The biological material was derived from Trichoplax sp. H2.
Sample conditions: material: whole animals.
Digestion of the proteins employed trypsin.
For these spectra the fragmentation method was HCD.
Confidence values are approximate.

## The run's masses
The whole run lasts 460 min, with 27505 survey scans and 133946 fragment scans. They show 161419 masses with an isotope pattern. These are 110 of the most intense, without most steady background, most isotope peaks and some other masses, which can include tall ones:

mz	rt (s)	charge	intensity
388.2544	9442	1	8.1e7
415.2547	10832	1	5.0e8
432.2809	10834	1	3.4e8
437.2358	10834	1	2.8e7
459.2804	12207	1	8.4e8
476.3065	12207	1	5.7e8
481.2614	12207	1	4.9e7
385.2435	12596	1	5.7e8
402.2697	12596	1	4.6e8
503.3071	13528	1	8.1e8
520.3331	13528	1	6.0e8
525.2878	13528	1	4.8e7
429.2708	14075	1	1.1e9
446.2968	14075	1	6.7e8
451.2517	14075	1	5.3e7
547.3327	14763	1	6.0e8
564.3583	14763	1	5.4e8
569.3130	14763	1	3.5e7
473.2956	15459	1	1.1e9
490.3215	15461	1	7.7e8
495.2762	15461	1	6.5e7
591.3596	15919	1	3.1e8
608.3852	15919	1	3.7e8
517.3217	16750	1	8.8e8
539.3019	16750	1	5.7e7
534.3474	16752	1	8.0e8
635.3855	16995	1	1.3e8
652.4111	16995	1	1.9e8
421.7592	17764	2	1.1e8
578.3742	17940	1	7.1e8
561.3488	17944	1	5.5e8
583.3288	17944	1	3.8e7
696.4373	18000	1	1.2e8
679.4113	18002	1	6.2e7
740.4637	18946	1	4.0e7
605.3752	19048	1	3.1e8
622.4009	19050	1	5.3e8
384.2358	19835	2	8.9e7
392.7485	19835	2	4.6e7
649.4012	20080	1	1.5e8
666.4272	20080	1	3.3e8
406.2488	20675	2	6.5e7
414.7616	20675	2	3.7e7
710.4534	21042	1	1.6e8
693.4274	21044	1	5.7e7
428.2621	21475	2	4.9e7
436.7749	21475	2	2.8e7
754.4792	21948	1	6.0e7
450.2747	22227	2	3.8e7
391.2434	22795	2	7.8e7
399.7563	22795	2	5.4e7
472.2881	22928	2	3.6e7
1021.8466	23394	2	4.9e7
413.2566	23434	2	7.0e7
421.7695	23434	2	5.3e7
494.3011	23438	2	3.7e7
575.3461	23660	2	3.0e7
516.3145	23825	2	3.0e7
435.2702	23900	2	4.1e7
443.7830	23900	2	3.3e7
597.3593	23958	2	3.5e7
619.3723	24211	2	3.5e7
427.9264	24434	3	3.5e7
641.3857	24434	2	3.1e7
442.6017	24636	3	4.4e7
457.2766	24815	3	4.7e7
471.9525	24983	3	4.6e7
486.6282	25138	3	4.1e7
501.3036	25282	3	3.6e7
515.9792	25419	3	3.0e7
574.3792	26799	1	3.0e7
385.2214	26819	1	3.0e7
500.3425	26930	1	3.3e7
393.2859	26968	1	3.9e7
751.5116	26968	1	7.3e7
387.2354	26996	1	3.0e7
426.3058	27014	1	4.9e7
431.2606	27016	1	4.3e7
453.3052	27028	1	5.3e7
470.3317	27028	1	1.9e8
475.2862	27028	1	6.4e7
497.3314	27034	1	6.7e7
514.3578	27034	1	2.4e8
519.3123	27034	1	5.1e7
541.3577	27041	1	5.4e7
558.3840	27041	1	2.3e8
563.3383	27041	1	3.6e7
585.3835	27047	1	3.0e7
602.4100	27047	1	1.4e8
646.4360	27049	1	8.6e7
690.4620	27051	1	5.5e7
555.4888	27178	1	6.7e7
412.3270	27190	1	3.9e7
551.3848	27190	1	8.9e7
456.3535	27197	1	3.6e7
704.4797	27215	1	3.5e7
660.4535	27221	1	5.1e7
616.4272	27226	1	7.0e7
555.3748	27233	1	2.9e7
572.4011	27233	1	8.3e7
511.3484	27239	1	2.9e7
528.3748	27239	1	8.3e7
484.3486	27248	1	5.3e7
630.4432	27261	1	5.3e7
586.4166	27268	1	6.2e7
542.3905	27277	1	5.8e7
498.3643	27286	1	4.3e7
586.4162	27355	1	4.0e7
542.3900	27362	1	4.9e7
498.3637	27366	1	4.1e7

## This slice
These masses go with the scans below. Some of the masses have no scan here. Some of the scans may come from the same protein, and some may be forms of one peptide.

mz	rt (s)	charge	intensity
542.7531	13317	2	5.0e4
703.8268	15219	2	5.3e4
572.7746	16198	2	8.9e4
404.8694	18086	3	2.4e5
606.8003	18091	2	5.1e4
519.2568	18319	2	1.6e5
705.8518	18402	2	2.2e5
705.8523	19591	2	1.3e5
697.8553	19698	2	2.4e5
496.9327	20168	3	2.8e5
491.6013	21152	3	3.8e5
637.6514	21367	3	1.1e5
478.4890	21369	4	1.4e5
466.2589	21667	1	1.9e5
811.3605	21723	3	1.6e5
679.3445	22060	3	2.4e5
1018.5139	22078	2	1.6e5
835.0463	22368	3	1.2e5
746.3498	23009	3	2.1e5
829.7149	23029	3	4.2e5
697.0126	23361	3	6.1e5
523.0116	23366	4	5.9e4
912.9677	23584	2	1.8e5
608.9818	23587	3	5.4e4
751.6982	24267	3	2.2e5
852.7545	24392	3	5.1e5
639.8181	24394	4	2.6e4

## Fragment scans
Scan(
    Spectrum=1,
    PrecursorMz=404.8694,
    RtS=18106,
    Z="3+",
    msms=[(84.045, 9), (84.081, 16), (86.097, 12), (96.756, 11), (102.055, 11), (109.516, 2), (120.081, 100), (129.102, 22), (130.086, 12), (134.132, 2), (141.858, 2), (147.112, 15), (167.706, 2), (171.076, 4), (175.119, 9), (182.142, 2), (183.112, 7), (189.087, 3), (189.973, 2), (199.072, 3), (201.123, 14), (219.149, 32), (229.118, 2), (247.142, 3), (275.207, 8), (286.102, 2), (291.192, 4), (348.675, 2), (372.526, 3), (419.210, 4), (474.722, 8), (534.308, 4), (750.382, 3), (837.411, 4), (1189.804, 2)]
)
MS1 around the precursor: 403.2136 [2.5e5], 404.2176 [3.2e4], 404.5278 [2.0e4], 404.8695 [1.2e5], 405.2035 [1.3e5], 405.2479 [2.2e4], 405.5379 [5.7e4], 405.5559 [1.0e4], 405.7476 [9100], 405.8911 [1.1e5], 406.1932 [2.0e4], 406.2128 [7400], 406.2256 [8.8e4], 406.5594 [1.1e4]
Likeliest peptide: FVESSEC[+57.0215]VKK
Estimated probability: 0.99
From: Prefoldin subunit 5 (TRIADDRAFT_53868, B3RQD6, Trichoplax adhaerens)
Fragment ions: 84.045 -> Imm-E-H2O, 84.081 -> Imm-K-NH3, 102.055 -> Imm-E, 120.081 -> Imm-F, 129.102 -> y1-H2O, 130.086 -> y1-NH3, 147.112 -> y1, 201.123 -> internal-VE-CO, 219.149 -> a2, 229.118 -> internal-VE, 247.142 -> b2, 275.207 -> y2, 419.210 -> y7++, 474.722 -> y8-H2O++, 534.308 -> y4, 750.382 -> y6, 837.411 -> y7

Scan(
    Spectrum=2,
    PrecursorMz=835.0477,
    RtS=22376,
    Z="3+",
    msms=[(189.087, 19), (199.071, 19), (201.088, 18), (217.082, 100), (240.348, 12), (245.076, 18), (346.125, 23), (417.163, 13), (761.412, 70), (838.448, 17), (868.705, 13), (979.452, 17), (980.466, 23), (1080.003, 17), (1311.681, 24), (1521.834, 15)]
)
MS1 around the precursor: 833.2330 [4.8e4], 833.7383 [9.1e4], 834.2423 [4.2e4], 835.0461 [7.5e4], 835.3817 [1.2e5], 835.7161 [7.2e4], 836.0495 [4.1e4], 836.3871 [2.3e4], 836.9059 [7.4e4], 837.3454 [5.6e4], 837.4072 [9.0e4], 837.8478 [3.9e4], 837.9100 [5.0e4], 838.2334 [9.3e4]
Likeliest peptide: TDEAEEC[+57.0215]M[+15.9949]PLTC[+57.0215]VLAHQLNQK
Estimated probability: 0.90
From: S-adenosylmethionine synthase (TRIADDRAFT_64181, B3S5D6, Trichoplax adhaerens)
Fragment ions: 189.087 -> a2, 199.071 -> b2-H2O, 201.088 -> internal-EA, 217.082 -> b2, 245.076 -> internal-DE, 346.125 -> b3, 417.163 -> b4, 761.412 -> y13++, 838.448 -> y7, 979.452 -> y16++, 1311.681 -> y11, 1521.834 -> y13

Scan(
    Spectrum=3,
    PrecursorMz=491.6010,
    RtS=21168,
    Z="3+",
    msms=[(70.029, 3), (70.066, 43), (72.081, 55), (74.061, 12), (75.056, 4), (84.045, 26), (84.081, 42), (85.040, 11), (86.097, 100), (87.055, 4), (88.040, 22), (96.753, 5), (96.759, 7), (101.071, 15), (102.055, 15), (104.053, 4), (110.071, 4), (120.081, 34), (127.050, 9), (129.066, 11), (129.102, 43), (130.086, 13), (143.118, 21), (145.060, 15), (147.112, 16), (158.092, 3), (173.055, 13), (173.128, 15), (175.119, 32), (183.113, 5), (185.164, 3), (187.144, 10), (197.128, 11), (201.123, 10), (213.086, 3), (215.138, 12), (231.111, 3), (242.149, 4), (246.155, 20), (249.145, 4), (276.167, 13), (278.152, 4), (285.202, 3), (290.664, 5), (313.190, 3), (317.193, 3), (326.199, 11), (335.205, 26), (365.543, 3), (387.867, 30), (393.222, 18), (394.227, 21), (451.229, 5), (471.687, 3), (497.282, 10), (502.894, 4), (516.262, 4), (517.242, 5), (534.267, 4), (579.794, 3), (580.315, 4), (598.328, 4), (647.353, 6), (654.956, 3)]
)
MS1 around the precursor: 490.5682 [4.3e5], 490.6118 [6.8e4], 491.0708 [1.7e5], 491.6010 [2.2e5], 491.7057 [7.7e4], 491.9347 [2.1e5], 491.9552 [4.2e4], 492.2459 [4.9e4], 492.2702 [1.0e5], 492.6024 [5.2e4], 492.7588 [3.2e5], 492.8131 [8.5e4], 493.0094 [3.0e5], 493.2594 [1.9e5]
Likeliest peptide: RKPDTVEIQQMK
Estimated probability: 0.99
From: FERM domain-containing protein (TRIADDRAFT_25177, B3RY21, Trichoplax adhaerens)
Fragment ions: 70.066 -> Imm-P, 72.081 -> Imm-V, 74.061 -> y1++, 84.045 -> Imm-E-H2O, 84.081 -> Imm-K-NH3, 86.097 -> Imm-L/I, 88.040 -> Imm-D, 101.071 -> Imm-Q, 102.055 -> Imm-E, 104.053 -> Imm-M, 129.102 -> y1-H2O, 130.086 -> y1-NH3, 147.112 -> y1, 249.145 -> b4++, 278.152 -> y2, 285.202 -> b2, 290.664 -> b5-H2O++, 497.282 -> b4, 516.262 -> y4-H2O, 517.242 -> y4-NH3, 534.267 -> y4, 580.315 -> b5-H2O, 598.328 -> b5, 647.353 -> y5

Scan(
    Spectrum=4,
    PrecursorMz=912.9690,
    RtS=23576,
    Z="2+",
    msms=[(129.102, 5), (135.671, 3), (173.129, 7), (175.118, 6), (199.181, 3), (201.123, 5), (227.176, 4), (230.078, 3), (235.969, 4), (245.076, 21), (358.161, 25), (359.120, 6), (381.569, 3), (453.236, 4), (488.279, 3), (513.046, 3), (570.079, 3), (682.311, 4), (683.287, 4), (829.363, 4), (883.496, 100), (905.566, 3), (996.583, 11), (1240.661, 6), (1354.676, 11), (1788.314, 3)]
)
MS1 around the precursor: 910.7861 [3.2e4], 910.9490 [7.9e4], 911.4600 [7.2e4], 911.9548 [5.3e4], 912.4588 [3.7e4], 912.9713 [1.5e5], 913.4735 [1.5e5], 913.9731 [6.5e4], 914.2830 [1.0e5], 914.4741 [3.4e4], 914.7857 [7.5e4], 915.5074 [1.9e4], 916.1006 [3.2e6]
Likeliest peptide: EDLLNDEIPNIAEALR
Estimated probability: 0.99
From: Cytochrome b-c1 complex subunit 7 (TRIADDRAFT_63961, B3RYH5, Trichoplax adhaerens)
Fragment ions: 175.118 -> y1, 199.181 -> internal-LL-CO, 227.176 -> internal-LL, 230.078 -> internal-ND, 245.076 -> b2, 358.161 -> b3, 359.120 -> internal-NDE, 453.236 -> b4-H2O, 488.279 -> y4, 682.311 -> b6-H2O, 683.287 -> b6-NH3, 829.363 -> b7, 883.496 -> y8, 996.583 -> y9, 1240.661 -> y11, 1354.676 -> y12

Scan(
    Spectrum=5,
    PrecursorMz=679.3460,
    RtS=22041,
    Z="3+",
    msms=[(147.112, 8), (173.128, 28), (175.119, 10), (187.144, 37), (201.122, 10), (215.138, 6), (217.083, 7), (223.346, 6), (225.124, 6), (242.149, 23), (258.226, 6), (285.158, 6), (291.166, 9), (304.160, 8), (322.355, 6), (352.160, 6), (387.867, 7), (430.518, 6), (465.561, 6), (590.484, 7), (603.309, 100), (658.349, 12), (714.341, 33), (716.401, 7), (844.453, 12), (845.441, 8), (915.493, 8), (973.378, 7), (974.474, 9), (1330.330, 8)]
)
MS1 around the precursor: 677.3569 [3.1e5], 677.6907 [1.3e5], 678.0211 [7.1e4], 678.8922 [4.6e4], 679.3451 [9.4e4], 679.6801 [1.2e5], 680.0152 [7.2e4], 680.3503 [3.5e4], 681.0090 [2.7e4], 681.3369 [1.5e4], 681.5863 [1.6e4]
Likeliest peptide: VTSLDSELEFAIQPNTSGK
Estimated probability: 0.90
From: FERM domain-containing protein (TRIADDRAFT_25177, B3RY21, Trichoplax adhaerens)
Fragment ions: 147.112 -> y1, 173.128 -> a2, 201.122 -> b2, 217.083 -> internal-SE, 242.149 -> internal-IQ, 291.166 -> y3, 603.309 -> b6, 714.341 -> b7-H2O, 844.453 -> y8, 845.441 -> b8, 915.493 -> y9, 974.474 -> b9

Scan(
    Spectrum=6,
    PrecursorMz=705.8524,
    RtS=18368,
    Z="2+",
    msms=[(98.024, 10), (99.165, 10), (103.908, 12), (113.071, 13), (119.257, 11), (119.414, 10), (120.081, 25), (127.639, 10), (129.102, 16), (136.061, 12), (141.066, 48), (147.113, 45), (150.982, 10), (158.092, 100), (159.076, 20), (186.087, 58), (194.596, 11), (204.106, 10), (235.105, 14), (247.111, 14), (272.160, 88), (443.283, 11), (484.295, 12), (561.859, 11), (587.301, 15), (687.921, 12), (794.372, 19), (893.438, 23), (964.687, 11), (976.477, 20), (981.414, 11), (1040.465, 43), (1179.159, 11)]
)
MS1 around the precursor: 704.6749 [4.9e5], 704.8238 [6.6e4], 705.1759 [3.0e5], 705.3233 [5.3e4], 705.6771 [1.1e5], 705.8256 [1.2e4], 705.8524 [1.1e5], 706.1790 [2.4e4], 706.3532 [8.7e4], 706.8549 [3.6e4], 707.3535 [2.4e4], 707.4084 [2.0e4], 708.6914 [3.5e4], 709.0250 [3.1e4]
Likeliest peptide: TGLVM[+15.9949]VC[+57.0215]GEITSK
Estimated probability: 0.99
From: S-adenosylmethionine synthase (TRIADDRAFT_64181, B3S5D6, Trichoplax adhaerens)
Fragment ions: 129.102 -> y1-H2O, 141.066 -> b2-H2O, 147.113 -> y1, 159.076 -> b2, 272.160 -> b3, 794.372 -> y7, 893.438 -> y8, 976.477 -> y9-CH4SO, 1040.465 -> y9

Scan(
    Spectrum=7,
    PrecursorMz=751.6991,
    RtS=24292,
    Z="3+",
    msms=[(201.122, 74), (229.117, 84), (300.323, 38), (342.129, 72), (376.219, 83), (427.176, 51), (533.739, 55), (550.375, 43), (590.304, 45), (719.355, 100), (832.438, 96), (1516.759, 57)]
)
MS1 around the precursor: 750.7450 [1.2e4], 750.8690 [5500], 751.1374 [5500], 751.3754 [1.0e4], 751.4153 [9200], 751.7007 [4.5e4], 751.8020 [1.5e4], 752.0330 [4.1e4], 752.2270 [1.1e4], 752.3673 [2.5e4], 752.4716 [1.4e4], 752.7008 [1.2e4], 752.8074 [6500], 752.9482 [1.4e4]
Likeliest peptide: VEFFPEDVSEELIEDVTQK
Estimated probability: 0.90
From: FERM domain-containing protein (TRIADDRAFT_25177, B3RY21, Trichoplax adhaerens)
Fragment ions: 201.122 -> a2, 229.117 -> b2, 342.129 -> internal-PED, 376.219 -> y3, 590.304 -> y5, 719.355 -> y6, 832.438 -> y7

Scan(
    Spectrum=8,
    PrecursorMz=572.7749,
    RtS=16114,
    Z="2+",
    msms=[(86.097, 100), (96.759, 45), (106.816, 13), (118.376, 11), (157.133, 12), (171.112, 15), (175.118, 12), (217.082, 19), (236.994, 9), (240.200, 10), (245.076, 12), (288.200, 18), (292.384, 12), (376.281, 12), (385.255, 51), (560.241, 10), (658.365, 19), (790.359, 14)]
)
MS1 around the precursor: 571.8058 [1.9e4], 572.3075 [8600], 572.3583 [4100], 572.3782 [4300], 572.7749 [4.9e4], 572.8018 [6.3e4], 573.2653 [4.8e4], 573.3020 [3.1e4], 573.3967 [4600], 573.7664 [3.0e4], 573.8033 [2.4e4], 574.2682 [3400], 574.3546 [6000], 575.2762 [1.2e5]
Likeliest peptide: DENGAC[+57.0215]IPLR
Estimated probability: 0.99
From: S-adenosylmethionine synthase (TRIADDRAFT_64181, B3S5D6, Trichoplax adhaerens)
Fragment ions: 86.097 -> Imm-L/I, 175.118 -> y1, 217.082 -> a2, 245.076 -> b2, 288.200 -> y2, 385.255 -> y3, 658.365 -> y5

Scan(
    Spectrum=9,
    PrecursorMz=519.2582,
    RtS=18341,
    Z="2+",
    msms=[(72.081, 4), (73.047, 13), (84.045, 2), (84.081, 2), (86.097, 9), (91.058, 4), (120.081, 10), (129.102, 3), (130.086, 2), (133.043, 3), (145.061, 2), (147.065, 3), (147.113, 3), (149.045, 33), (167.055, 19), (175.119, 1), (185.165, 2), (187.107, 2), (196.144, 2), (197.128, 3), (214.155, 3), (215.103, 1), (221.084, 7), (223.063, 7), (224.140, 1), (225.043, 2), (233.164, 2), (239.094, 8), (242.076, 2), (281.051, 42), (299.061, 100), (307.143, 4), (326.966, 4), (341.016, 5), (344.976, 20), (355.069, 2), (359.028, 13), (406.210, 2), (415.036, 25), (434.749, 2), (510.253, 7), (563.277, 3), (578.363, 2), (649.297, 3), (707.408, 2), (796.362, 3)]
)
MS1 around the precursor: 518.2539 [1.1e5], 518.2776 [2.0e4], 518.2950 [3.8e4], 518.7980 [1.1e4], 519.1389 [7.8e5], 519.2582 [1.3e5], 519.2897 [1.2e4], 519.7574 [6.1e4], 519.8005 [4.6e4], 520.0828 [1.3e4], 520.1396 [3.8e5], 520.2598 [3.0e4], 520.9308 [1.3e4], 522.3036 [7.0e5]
Likeliest peptide: QLFDQVC[+57.0215]K
Estimated probability: 0.90
From: FERM domain-containing protein (TRIADDRAFT_25177, B3RY21, Trichoplax adhaerens)
Fragment ions: 72.081 -> Imm-V, 84.045 -> Imm-Q-NH3, 84.081 -> Imm-K-NH3, 86.097 -> Imm-L/I, 120.081 -> Imm-F, 129.102 -> y1-H2O, 130.086 -> y1-NH3, 133.043 -> Imm-C(cam), 147.113 -> y1, 214.155 -> a2, 224.140 -> b2-H2O, 307.143 -> y2, 406.210 -> y3, 510.253 -> parent-H2O++, 649.297 -> y5, 796.362 -> y6

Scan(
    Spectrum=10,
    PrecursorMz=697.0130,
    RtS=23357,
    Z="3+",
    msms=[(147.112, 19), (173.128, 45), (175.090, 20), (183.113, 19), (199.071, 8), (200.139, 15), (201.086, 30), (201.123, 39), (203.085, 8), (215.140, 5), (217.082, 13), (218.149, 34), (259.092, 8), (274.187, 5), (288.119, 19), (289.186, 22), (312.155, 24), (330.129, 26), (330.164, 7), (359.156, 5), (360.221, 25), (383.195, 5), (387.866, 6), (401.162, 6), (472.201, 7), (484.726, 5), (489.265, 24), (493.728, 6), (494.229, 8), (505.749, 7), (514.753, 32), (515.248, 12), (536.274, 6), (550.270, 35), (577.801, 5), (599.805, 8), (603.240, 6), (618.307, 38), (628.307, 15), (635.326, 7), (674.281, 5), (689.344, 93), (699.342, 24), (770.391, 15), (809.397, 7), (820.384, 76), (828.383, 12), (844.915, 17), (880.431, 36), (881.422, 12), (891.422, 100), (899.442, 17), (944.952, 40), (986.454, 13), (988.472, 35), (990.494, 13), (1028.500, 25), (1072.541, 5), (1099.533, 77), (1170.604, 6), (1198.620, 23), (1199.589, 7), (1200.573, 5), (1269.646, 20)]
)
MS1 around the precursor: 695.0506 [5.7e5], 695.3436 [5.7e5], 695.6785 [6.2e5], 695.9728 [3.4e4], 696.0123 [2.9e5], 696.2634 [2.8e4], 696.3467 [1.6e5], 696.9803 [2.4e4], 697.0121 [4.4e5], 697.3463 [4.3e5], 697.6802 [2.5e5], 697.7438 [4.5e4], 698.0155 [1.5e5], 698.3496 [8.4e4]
Likeliest peptide: LSEAAARAEEAVAMAEEAAAK
Estimated probability: 0.99
From: FERM domain-containing protein (TRIADDRAFT_25177, B3RY21, Trichoplax adhaerens)
Fragment ions: 147.112 -> y1, 173.128 -> a2, 175.090 -> internal-AM-CO, 183.113 -> b2-H2O, 199.071 -> internal-SE-H2O, 200.139 -> y2-H2O, 201.086 -> internal-EA, 201.123 -> b2, 203.085 -> internal-AM, 217.082 -> internal-SE, 218.149 -> y2, 259.092 -> internal-EE, 288.119 -> internal-SEA, 289.186 -> y3, 312.155 -> b3-H2O, 330.129 -> internal-AEE, 330.164 -> b3, 359.156 -> internal-SEAA, 360.221 -> y4, 383.195 -> b4-H2O, 489.265 -> y5, 505.749 -> b10-H2O++, 514.753 -> b10++, 550.270 -> b11++, 599.805 -> b12++, 618.307 -> y6, 635.326 -> b13++, 689.344 -> y7, 809.397 -> y16++, 820.384 -> y8, 844.915 -> y17++, 880.431 -> y18++, 891.422 -> y9, 944.952 -> y19++, 988.472 -> y20++, 990.494 -> y10, 1028.500 -> b10, 1099.533 -> b11, 1269.646 -> b13

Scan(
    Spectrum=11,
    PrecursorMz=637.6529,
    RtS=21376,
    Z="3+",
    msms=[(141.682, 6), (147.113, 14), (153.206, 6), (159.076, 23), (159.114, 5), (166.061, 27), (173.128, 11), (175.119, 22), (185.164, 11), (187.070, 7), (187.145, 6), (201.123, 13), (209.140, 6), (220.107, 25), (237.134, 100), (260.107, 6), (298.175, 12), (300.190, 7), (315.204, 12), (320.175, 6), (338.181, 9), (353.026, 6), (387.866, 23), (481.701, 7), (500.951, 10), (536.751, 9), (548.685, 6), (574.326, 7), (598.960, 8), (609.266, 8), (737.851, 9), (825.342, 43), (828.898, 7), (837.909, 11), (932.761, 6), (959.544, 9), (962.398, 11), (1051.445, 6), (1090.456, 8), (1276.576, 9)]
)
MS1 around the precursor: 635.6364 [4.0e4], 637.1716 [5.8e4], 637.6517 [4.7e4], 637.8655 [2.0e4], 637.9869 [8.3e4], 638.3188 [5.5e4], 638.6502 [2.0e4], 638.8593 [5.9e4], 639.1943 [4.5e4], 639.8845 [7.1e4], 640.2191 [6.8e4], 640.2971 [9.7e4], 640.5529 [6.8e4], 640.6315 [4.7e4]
Likeliest peptide: VHTVVVSVQHSESMSER
Estimated probability: 0.99
From: S-adenosylmethionine synthase (TRIADDRAFT_64181, B3S5D6, Trichoplax adhaerens)
Fragment ions: 173.128 -> internal-TV-CO, 175.119 -> y1, 201.123 -> internal-TV, 209.140 -> a2, 237.134 -> b2, 300.190 -> internal-TVV, 320.175 -> b3-H2O, 338.181 -> b3, 481.701 -> y8++, 609.266 -> y5, 737.851 -> y13++, 825.342 -> y7, 828.898 -> y15-H2O++, 837.909 -> y15++, 962.398 -> y8, 1090.456 -> y9

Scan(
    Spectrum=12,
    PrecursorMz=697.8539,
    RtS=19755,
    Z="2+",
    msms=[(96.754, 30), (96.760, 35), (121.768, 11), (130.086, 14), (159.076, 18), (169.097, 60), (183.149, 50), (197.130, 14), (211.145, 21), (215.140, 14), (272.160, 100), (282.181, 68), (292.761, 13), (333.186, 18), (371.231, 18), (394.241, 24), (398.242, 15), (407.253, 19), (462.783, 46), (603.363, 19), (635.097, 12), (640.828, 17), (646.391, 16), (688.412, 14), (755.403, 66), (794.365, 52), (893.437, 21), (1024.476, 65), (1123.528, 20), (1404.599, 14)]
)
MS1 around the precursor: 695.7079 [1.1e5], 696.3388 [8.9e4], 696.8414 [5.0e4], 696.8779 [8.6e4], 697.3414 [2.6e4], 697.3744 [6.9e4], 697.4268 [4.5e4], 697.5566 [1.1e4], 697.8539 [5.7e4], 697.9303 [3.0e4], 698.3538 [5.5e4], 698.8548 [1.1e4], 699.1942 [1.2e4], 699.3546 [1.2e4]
Compared with scan 6, the neutral mass is about 16.00 Da lighter. The peaks in common include that scan's b2, b3, y7 and y8. Shifted by that mass: scan 6's y9 to 1024.476.
Likeliest peptide: TGLVMVC[+57.0215]GEITSK
Estimated probability: 0.90
From: S-adenosylmethionine synthase (TRIADDRAFT_64181, B3S5D6, Trichoplax adhaerens)
Fragment ions: 130.086 -> y1-NH3, 159.076 -> b2, 272.160 -> b3, 371.231 -> b4, 794.365 -> y7, 893.437 -> y8, 1024.476 -> y9

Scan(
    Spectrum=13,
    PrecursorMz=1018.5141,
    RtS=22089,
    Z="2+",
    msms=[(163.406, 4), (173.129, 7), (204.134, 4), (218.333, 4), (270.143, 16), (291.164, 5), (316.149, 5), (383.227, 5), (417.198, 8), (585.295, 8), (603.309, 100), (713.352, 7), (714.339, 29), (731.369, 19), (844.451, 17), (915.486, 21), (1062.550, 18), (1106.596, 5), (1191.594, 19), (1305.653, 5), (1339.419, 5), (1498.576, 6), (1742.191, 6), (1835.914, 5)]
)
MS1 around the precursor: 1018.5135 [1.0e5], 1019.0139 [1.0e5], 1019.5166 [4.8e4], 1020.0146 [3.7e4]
Same neutral mass as scan 5, in a different charge state. Shared peaks include that scan's b6, y3, y8 and y9.
Likeliest peptide: VTSLDSELEFAIQPNTSGK
Estimated probability: 0.99
From: FERM domain-containing protein (TRIADDRAFT_25177, B3RY21, Trichoplax adhaerens)
Fragment ions: 173.129 -> a2, 204.134 -> y2, 270.143 -> b3-H2O, 291.164 -> y3, 316.149 -> internal-SLD, 383.227 -> b4-H2O, 417.198 -> internal-TSLD, 585.295 -> b6-H2O, 603.309 -> b6, 713.352 -> y7-H2O, 714.339 -> b7-H2O, 731.369 -> y7, 844.451 -> y8, 915.486 -> y9, 1062.550 -> y10, 1191.594 -> y11, 1305.653 -> b12, 1835.914 -> y17

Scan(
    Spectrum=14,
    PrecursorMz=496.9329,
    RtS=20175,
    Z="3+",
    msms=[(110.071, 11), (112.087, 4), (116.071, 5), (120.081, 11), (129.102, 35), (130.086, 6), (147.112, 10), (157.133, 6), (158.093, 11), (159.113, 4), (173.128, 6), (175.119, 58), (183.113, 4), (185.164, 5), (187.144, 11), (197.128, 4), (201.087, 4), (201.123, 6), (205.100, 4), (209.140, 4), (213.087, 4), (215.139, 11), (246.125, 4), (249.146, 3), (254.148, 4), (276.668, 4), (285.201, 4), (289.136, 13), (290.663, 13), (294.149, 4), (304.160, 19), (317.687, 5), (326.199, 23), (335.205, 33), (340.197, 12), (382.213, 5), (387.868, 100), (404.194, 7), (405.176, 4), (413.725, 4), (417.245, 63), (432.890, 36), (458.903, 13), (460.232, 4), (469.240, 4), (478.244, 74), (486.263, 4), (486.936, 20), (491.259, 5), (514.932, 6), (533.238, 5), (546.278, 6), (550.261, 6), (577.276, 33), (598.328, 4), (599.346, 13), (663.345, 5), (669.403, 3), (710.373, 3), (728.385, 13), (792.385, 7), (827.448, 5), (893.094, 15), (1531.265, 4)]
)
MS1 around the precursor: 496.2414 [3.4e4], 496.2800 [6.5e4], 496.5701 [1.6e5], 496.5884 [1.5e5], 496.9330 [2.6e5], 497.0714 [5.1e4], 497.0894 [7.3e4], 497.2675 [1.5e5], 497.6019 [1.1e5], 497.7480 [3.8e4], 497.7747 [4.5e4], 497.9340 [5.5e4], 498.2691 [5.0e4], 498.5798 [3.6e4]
Compared with scan 3, the neutral mass is about 16.00 Da heavier. Recurring here: that scan's b2, b4++, b5 and y1. Shifted by that mass: that scan's y2 to 294.149, y4 to 550.261, y5 to 663.345.
Likeliest peptide: RKPDTVEIQQM[+15.9949]K
Estimated probability: 0.90
From: FERM domain-containing protein (TRIADDRAFT_25177, B3RY21, Trichoplax adhaerens)
Fragment ions: 112.087 -> Imm-R-NH3, 129.102 -> y1-H2O, 130.086 -> y1-NH3, 147.112 -> y1, 249.146 -> b4++, 285.201 -> b2, 290.663 -> b5-H2O++, 294.149 -> y2, 340.197 -> b6-H2O++, 404.194 -> y3-H2O, 405.176 -> y3-NH3, 413.725 -> b7++, 486.263 -> y4-CH4SO, 491.259 -> parent-NH3+++, 533.238 -> y4-NH3, 550.261 -> y4, 598.328 -> b5, 599.346 -> y5-CH4SO, 663.345 -> y5, 728.385 -> y6-CH4SO, 792.385 -> y6

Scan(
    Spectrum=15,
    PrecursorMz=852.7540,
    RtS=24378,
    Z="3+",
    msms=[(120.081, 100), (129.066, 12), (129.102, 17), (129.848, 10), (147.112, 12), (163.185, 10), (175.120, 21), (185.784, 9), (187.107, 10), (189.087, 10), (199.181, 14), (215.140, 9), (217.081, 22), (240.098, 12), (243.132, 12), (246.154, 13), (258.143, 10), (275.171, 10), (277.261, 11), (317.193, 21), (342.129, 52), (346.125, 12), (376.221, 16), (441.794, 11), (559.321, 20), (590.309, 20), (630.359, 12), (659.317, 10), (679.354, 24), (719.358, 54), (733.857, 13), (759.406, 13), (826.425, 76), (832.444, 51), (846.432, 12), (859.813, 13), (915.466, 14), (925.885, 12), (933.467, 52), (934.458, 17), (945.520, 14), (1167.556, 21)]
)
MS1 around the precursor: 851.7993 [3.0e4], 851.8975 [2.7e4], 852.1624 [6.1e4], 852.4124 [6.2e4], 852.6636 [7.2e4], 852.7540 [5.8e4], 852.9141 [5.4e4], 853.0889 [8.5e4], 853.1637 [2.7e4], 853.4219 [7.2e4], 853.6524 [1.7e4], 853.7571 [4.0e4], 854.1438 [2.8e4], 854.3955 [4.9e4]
Against scan 7, this peptide measures about 303.16 Da heavier. Shared peaks include that scan's y3, y5, y6 and y7.
Likeliest peptide: FRVEFFPEDVSEELIEDVTQK
Estimated probability: 0.99
From: FERM domain-containing protein (TRIADDRAFT_25177, B3RY21, Trichoplax adhaerens)
Fragment ions: 120.081 -> Imm-F, 129.102 -> y1-H2O, 147.112 -> y1, 187.107 -> internal-VS, 189.087 -> internal-SE-CO, 215.140 -> internal-EL-CO, 217.081 -> internal-SE, 243.132 -> internal-EL, 258.143 -> y2-NH3, 275.171 -> y2, 342.129 -> internal-PED, 346.125 -> internal-SEE, 376.221 -> y3, 590.309 -> y5, 679.354 -> b5, 719.358 -> y6, 826.425 -> b6, 832.444 -> y7, 945.520 -> y8, 1167.556 -> b9
Probable co-eluting peptide: KANVEDFPTC[+57.0215]IHLVSDEFEQLSSEALEAAR, 4+, precursor 852.16. Ions: 175.120 -> y1, 246.154 -> y2, 317.193 -> y3, 559.321 -> y5, 630.359 -> y6, 846.432 -> y8, 933.467 -> y9

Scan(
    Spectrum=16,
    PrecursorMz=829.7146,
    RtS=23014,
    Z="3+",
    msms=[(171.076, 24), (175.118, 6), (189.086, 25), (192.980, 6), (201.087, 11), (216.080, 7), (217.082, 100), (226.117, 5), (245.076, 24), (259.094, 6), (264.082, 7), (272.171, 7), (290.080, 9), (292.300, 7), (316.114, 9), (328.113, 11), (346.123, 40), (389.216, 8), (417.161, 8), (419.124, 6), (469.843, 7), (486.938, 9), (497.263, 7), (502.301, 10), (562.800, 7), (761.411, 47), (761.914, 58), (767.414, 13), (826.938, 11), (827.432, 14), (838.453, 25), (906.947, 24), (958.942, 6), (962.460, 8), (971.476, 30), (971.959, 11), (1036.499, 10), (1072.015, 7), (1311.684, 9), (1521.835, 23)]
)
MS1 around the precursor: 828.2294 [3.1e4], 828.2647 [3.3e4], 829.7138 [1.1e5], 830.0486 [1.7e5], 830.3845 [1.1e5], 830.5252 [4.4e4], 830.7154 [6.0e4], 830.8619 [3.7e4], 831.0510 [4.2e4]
Against scan 2, the neutral mass is about 16.00 Da lighter. Shared peaks include scan 2's b2, b3, b4, y7, y11, y13 and y13++.
Likeliest peptide: TDEAEEC[+57.0215]MPLTC[+57.0215]VLAHQLNQK
Estimated probability: 0.99
From: S-adenosylmethionine synthase (TRIADDRAFT_64181, B3S5D6, Trichoplax adhaerens)
Fragment ions: 189.086 -> a2, 201.087 -> internal-EA, 217.082 -> b2, 245.076 -> internal-DE, 259.094 -> internal-EE, 290.080 -> internal-EC[+57.0215], 316.114 -> internal-DEA, 328.113 -> b3-H2O, 346.123 -> b3, 389.216 -> y3, 417.161 -> b4, 419.124 -> internal-EEC[+57.0215], 502.301 -> y4, 761.411 -> y13++, 761.914 -> y13++ isotope, 767.414 -> y6, 826.938 -> y14++, 827.432 -> y14++ isotope, 838.453 -> y7, 906.947 -> y15++, 962.460 -> y16-H2O++, 971.476 -> y16++, 1311.684 -> y11, 1521.835 -> y13

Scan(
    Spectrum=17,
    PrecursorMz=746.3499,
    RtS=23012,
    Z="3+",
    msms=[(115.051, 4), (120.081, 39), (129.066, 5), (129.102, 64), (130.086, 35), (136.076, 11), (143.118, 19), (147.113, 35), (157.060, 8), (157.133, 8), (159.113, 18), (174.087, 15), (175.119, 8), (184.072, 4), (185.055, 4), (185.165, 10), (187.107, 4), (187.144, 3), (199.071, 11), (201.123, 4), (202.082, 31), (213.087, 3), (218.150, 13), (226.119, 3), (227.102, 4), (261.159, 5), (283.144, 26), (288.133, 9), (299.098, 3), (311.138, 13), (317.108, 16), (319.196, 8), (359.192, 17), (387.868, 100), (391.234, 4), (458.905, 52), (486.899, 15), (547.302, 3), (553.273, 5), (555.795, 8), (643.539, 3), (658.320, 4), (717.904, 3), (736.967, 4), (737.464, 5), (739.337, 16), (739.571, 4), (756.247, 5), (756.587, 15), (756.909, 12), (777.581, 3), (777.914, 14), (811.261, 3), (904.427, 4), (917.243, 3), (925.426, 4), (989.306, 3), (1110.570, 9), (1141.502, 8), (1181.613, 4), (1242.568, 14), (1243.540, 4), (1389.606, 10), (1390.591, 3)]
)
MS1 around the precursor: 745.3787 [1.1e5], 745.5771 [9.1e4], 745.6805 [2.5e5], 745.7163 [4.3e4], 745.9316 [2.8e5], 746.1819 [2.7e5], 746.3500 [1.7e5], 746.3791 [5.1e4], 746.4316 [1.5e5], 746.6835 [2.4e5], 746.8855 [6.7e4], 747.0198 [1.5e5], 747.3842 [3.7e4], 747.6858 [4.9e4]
Likeliest peptide: NSDLGTFLFTSESVGEGHPDK
Estimated probability: 0.99
From: S-adenosylmethionine synthase (TRIADDRAFT_64181, B3S5D6, Trichoplax adhaerens)
Fragment ions: 120.081 -> Imm-F, 129.102 -> y1-H2O, 130.086 -> y1-NH3, 147.113 -> y1, 174.087 -> a2, 184.072 -> b2-H2O, 185.055 -> b2-NH3, 202.082 -> b2, 299.098 -> b3-H2O, 317.108 -> b3, 359.192 -> y3, 553.273 -> y5, 739.337 -> y7, 904.427 -> y17++, 1141.502 -> y11, 1242.568 -> y12

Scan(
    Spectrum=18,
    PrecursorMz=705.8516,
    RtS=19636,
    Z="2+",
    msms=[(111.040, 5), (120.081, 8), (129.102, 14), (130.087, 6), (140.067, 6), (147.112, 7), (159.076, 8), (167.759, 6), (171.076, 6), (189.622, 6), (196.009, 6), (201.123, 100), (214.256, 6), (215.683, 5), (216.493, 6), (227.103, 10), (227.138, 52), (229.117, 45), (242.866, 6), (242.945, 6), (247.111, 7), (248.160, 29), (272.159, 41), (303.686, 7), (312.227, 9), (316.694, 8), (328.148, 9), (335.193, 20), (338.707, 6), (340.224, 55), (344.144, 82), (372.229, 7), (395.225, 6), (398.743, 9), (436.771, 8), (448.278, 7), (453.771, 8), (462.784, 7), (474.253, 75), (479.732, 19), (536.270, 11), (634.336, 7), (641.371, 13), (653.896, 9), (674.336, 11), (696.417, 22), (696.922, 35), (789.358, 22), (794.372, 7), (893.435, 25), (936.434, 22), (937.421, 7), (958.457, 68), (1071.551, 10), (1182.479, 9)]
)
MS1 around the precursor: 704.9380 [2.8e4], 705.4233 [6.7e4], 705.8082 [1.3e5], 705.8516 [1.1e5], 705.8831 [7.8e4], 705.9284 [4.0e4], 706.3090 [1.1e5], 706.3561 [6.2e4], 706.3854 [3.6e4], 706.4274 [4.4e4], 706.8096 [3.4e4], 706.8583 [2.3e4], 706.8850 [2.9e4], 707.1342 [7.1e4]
Same precursor as scan 6, but 21 min later. Shared peaks include that scan's b2, b3, y1, y7 and y8.
Likeliest peptide: TGLVM[+15.9949]VC[+57.0215]GEITSK
Estimated probability: 0.90
From: S-adenosylmethionine synthase (TRIADDRAFT_64181, B3S5D6, Trichoplax adhaerens)
Fragment ions: 129.102 -> y1-H2O, 130.087 -> y1-NH3, 147.112 -> y1, 159.076 -> b2, 272.159 -> b3, 335.193 -> y3, 448.278 -> y4, 634.336 -> y6, 794.372 -> y7, 893.435 -> y8

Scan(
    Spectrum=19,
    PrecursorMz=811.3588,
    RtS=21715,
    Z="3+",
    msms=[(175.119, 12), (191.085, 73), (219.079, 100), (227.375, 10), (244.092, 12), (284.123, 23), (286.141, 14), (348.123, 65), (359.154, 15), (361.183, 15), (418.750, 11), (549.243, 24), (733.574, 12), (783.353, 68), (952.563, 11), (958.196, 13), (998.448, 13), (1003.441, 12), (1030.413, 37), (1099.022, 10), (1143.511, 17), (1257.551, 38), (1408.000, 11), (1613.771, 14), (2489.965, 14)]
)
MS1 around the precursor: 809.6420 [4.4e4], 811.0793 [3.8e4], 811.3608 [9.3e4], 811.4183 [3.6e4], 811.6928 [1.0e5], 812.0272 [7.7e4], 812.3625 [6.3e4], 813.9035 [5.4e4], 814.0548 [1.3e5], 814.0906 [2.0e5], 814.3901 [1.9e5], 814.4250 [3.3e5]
Likeliest peptide: none found

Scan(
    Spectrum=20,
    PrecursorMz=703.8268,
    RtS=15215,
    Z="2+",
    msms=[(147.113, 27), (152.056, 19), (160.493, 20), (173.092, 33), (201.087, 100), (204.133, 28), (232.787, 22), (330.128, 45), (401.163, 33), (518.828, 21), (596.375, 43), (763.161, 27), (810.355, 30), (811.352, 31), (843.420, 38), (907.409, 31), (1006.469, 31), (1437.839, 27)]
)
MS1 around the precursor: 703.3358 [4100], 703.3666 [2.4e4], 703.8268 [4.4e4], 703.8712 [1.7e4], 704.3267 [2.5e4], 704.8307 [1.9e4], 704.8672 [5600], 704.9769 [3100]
Likeliest peptide: AEEAVAM[+15.9949]AEEAAAK
Estimated probability: 0.90
From: FERM domain-containing protein (TRIADDRAFT_25177, B3RY21, Trichoplax adhaerens)
Fragment ions: 147.113 -> y1, 173.092 -> a2, 201.087 -> b2, 330.128 -> b3, 401.163 -> b4, 843.420 -> y9-CH4SO, 907.409 -> y9, 1006.469 -> y10

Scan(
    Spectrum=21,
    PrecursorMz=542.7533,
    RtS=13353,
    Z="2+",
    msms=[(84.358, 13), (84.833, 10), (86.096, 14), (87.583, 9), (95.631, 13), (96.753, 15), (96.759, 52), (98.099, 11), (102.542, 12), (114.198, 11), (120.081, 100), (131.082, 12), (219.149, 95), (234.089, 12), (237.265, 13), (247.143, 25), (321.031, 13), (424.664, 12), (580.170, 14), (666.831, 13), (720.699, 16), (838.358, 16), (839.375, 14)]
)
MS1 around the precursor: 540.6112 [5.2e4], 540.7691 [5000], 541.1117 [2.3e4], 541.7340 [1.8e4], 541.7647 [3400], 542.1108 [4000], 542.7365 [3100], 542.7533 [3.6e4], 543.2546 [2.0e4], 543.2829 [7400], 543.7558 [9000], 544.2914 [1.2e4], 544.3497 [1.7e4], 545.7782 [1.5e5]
Likeliest peptide: FVESSEC[+57.0215]VK
Estimated probability: 0.60
From: Prefoldin subunit 5 (TRIADDRAFT_53868, B3RQD6, Trichoplax adhaerens), if the peptide is right
Fragment ions: 120.081 -> Imm-F, 219.149 -> a2, 247.143 -> b2, 838.358 -> y7

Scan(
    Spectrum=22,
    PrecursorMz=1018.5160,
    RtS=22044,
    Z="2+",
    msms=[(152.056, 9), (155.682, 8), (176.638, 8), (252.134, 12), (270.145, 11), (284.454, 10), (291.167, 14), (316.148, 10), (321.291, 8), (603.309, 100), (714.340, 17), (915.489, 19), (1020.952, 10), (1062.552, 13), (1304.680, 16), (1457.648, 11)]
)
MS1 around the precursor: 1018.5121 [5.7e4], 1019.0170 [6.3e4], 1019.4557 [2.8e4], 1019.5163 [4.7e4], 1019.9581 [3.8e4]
The same neutral mass as scan 5, in a different charge state and at about the same time. The peaks in common include that scan's b6, y3 and y9.
Likeliest peptide: VTSLDSELEFAIQPNTSGK
Estimated probability: 0.90
From: FERM domain-containing protein (TRIADDRAFT_25177, B3RY21, Trichoplax adhaerens)
Fragment ions: 270.145 -> b3-H2O, 291.167 -> y3, 316.148 -> internal-SLD, 603.309 -> b6, 714.340 -> b7-H2O, 915.489 -> y9, 1062.552 -> y10, 1304.680 -> y12

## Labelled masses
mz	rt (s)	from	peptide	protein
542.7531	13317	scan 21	FVESSEC[+57.0215]VK (uncertain)	Prefoldin subunit 5 (B3RQD6), if the peptide is right
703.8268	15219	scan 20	AEEAVAM[+15.9949]AEEAAAK	FERM domain-containing protein (B3RY21)
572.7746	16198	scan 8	DENGAC[+57.0215]IPLR	S-adenosylmethionine synthase (B3S5D6)
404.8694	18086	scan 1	FVESSEC[+57.0215]VKK	Prefoldin subunit 5 (B3RQD6)
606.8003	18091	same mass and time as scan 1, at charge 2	FVESSEC[+57.0215]VKK	Prefoldin subunit 5 (B3RQD6)
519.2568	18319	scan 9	QLFDQVC[+57.0215]K	FERM domain-containing protein (B3RY21)
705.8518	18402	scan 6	TGLVM[+15.9949]VC[+57.0215]GEITSK	S-adenosylmethionine synthase (B3S5D6)
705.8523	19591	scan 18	TGLVM[+15.9949]VC[+57.0215]GEITSK	S-adenosylmethionine synthase (B3S5D6)
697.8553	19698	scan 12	TGLVMVC[+57.0215]GEITSK	S-adenosylmethionine synthase (B3S5D6)
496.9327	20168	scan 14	RKPDTVEIQQM[+15.9949]K	FERM domain-containing protein (B3RY21)
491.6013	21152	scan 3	RKPDTVEIQQMK	FERM domain-containing protein (B3RY21)
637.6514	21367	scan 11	VHTVVVSVQHSESMSER	S-adenosylmethionine synthase (B3S5D6)
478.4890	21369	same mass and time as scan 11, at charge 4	VHTVVVSVQHSESMSER	S-adenosylmethionine synthase (B3S5D6)
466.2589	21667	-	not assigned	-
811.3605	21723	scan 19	not assigned	-
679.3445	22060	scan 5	VTSLDSELEFAIQPNTSGK	FERM domain-containing protein (B3RY21)
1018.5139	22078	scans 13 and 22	VTSLDSELEFAIQPNTSGK	FERM domain-containing protein (B3RY21)
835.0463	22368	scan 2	TDEAEEC[+57.0215]M[+15.9949]PLTC[+57.0215]VLAHQLNQK	S-adenosylmethionine synthase (B3S5D6)
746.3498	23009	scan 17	NSDLGTFLFTSESVGEGHPDK	S-adenosylmethionine synthase (B3S5D6)
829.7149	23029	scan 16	TDEAEEC[+57.0215]MPLTC[+57.0215]VLAHQLNQK	S-adenosylmethionine synthase (B3S5D6)
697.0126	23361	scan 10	LSEAAARAEEAVAMAEEAAAK	FERM domain-containing protein (B3RY21)
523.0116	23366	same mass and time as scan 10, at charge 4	LSEAAARAEEAVAMAEEAAAK	FERM domain-containing protein (B3RY21)
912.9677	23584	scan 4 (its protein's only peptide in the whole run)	EDLLNDEIPNIAEALR	Cytochrome b-c1 complex subunit 7 (B3RYH5) (rests on one peptide)
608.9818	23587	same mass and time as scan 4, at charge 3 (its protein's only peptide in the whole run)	EDLLNDEIPNIAEALR	Cytochrome b-c1 complex subunit 7 (B3RYH5) (rests on one peptide)
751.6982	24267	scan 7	VEFFPEDVSEELIEDVTQK	FERM domain-containing protein (B3RY21)
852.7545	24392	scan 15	FRVEFFPEDVSEELIEDVTQK	FERM domain-containing protein (B3RY21)
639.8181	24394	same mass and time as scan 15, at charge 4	FRVEFFPEDVSEELIEDVTQK	FERM domain-containing protein (B3RY21)

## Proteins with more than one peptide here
- Scans 2, 6, 8, 11, 12, 16, 17 and 18: 5 peptides of S-adenosylmethionine synthase (TRIADDRAFT_64181, B3S5D6, Trichoplax adhaerens). These scans cover residues 6-26, 56-68, 137-157 and 184-210 of its 391 residues.
- Scans 3, 5, 7, 9, 10, 13, 14, 15, 20 and 22: 7 peptides of FERM domain-containing protein (TRIADDRAFT_25177, B3RY21, Trichoplax adhaerens). These scans cover residues 5-31, 76-96, 291-302 and 413-433 of its 553 residues.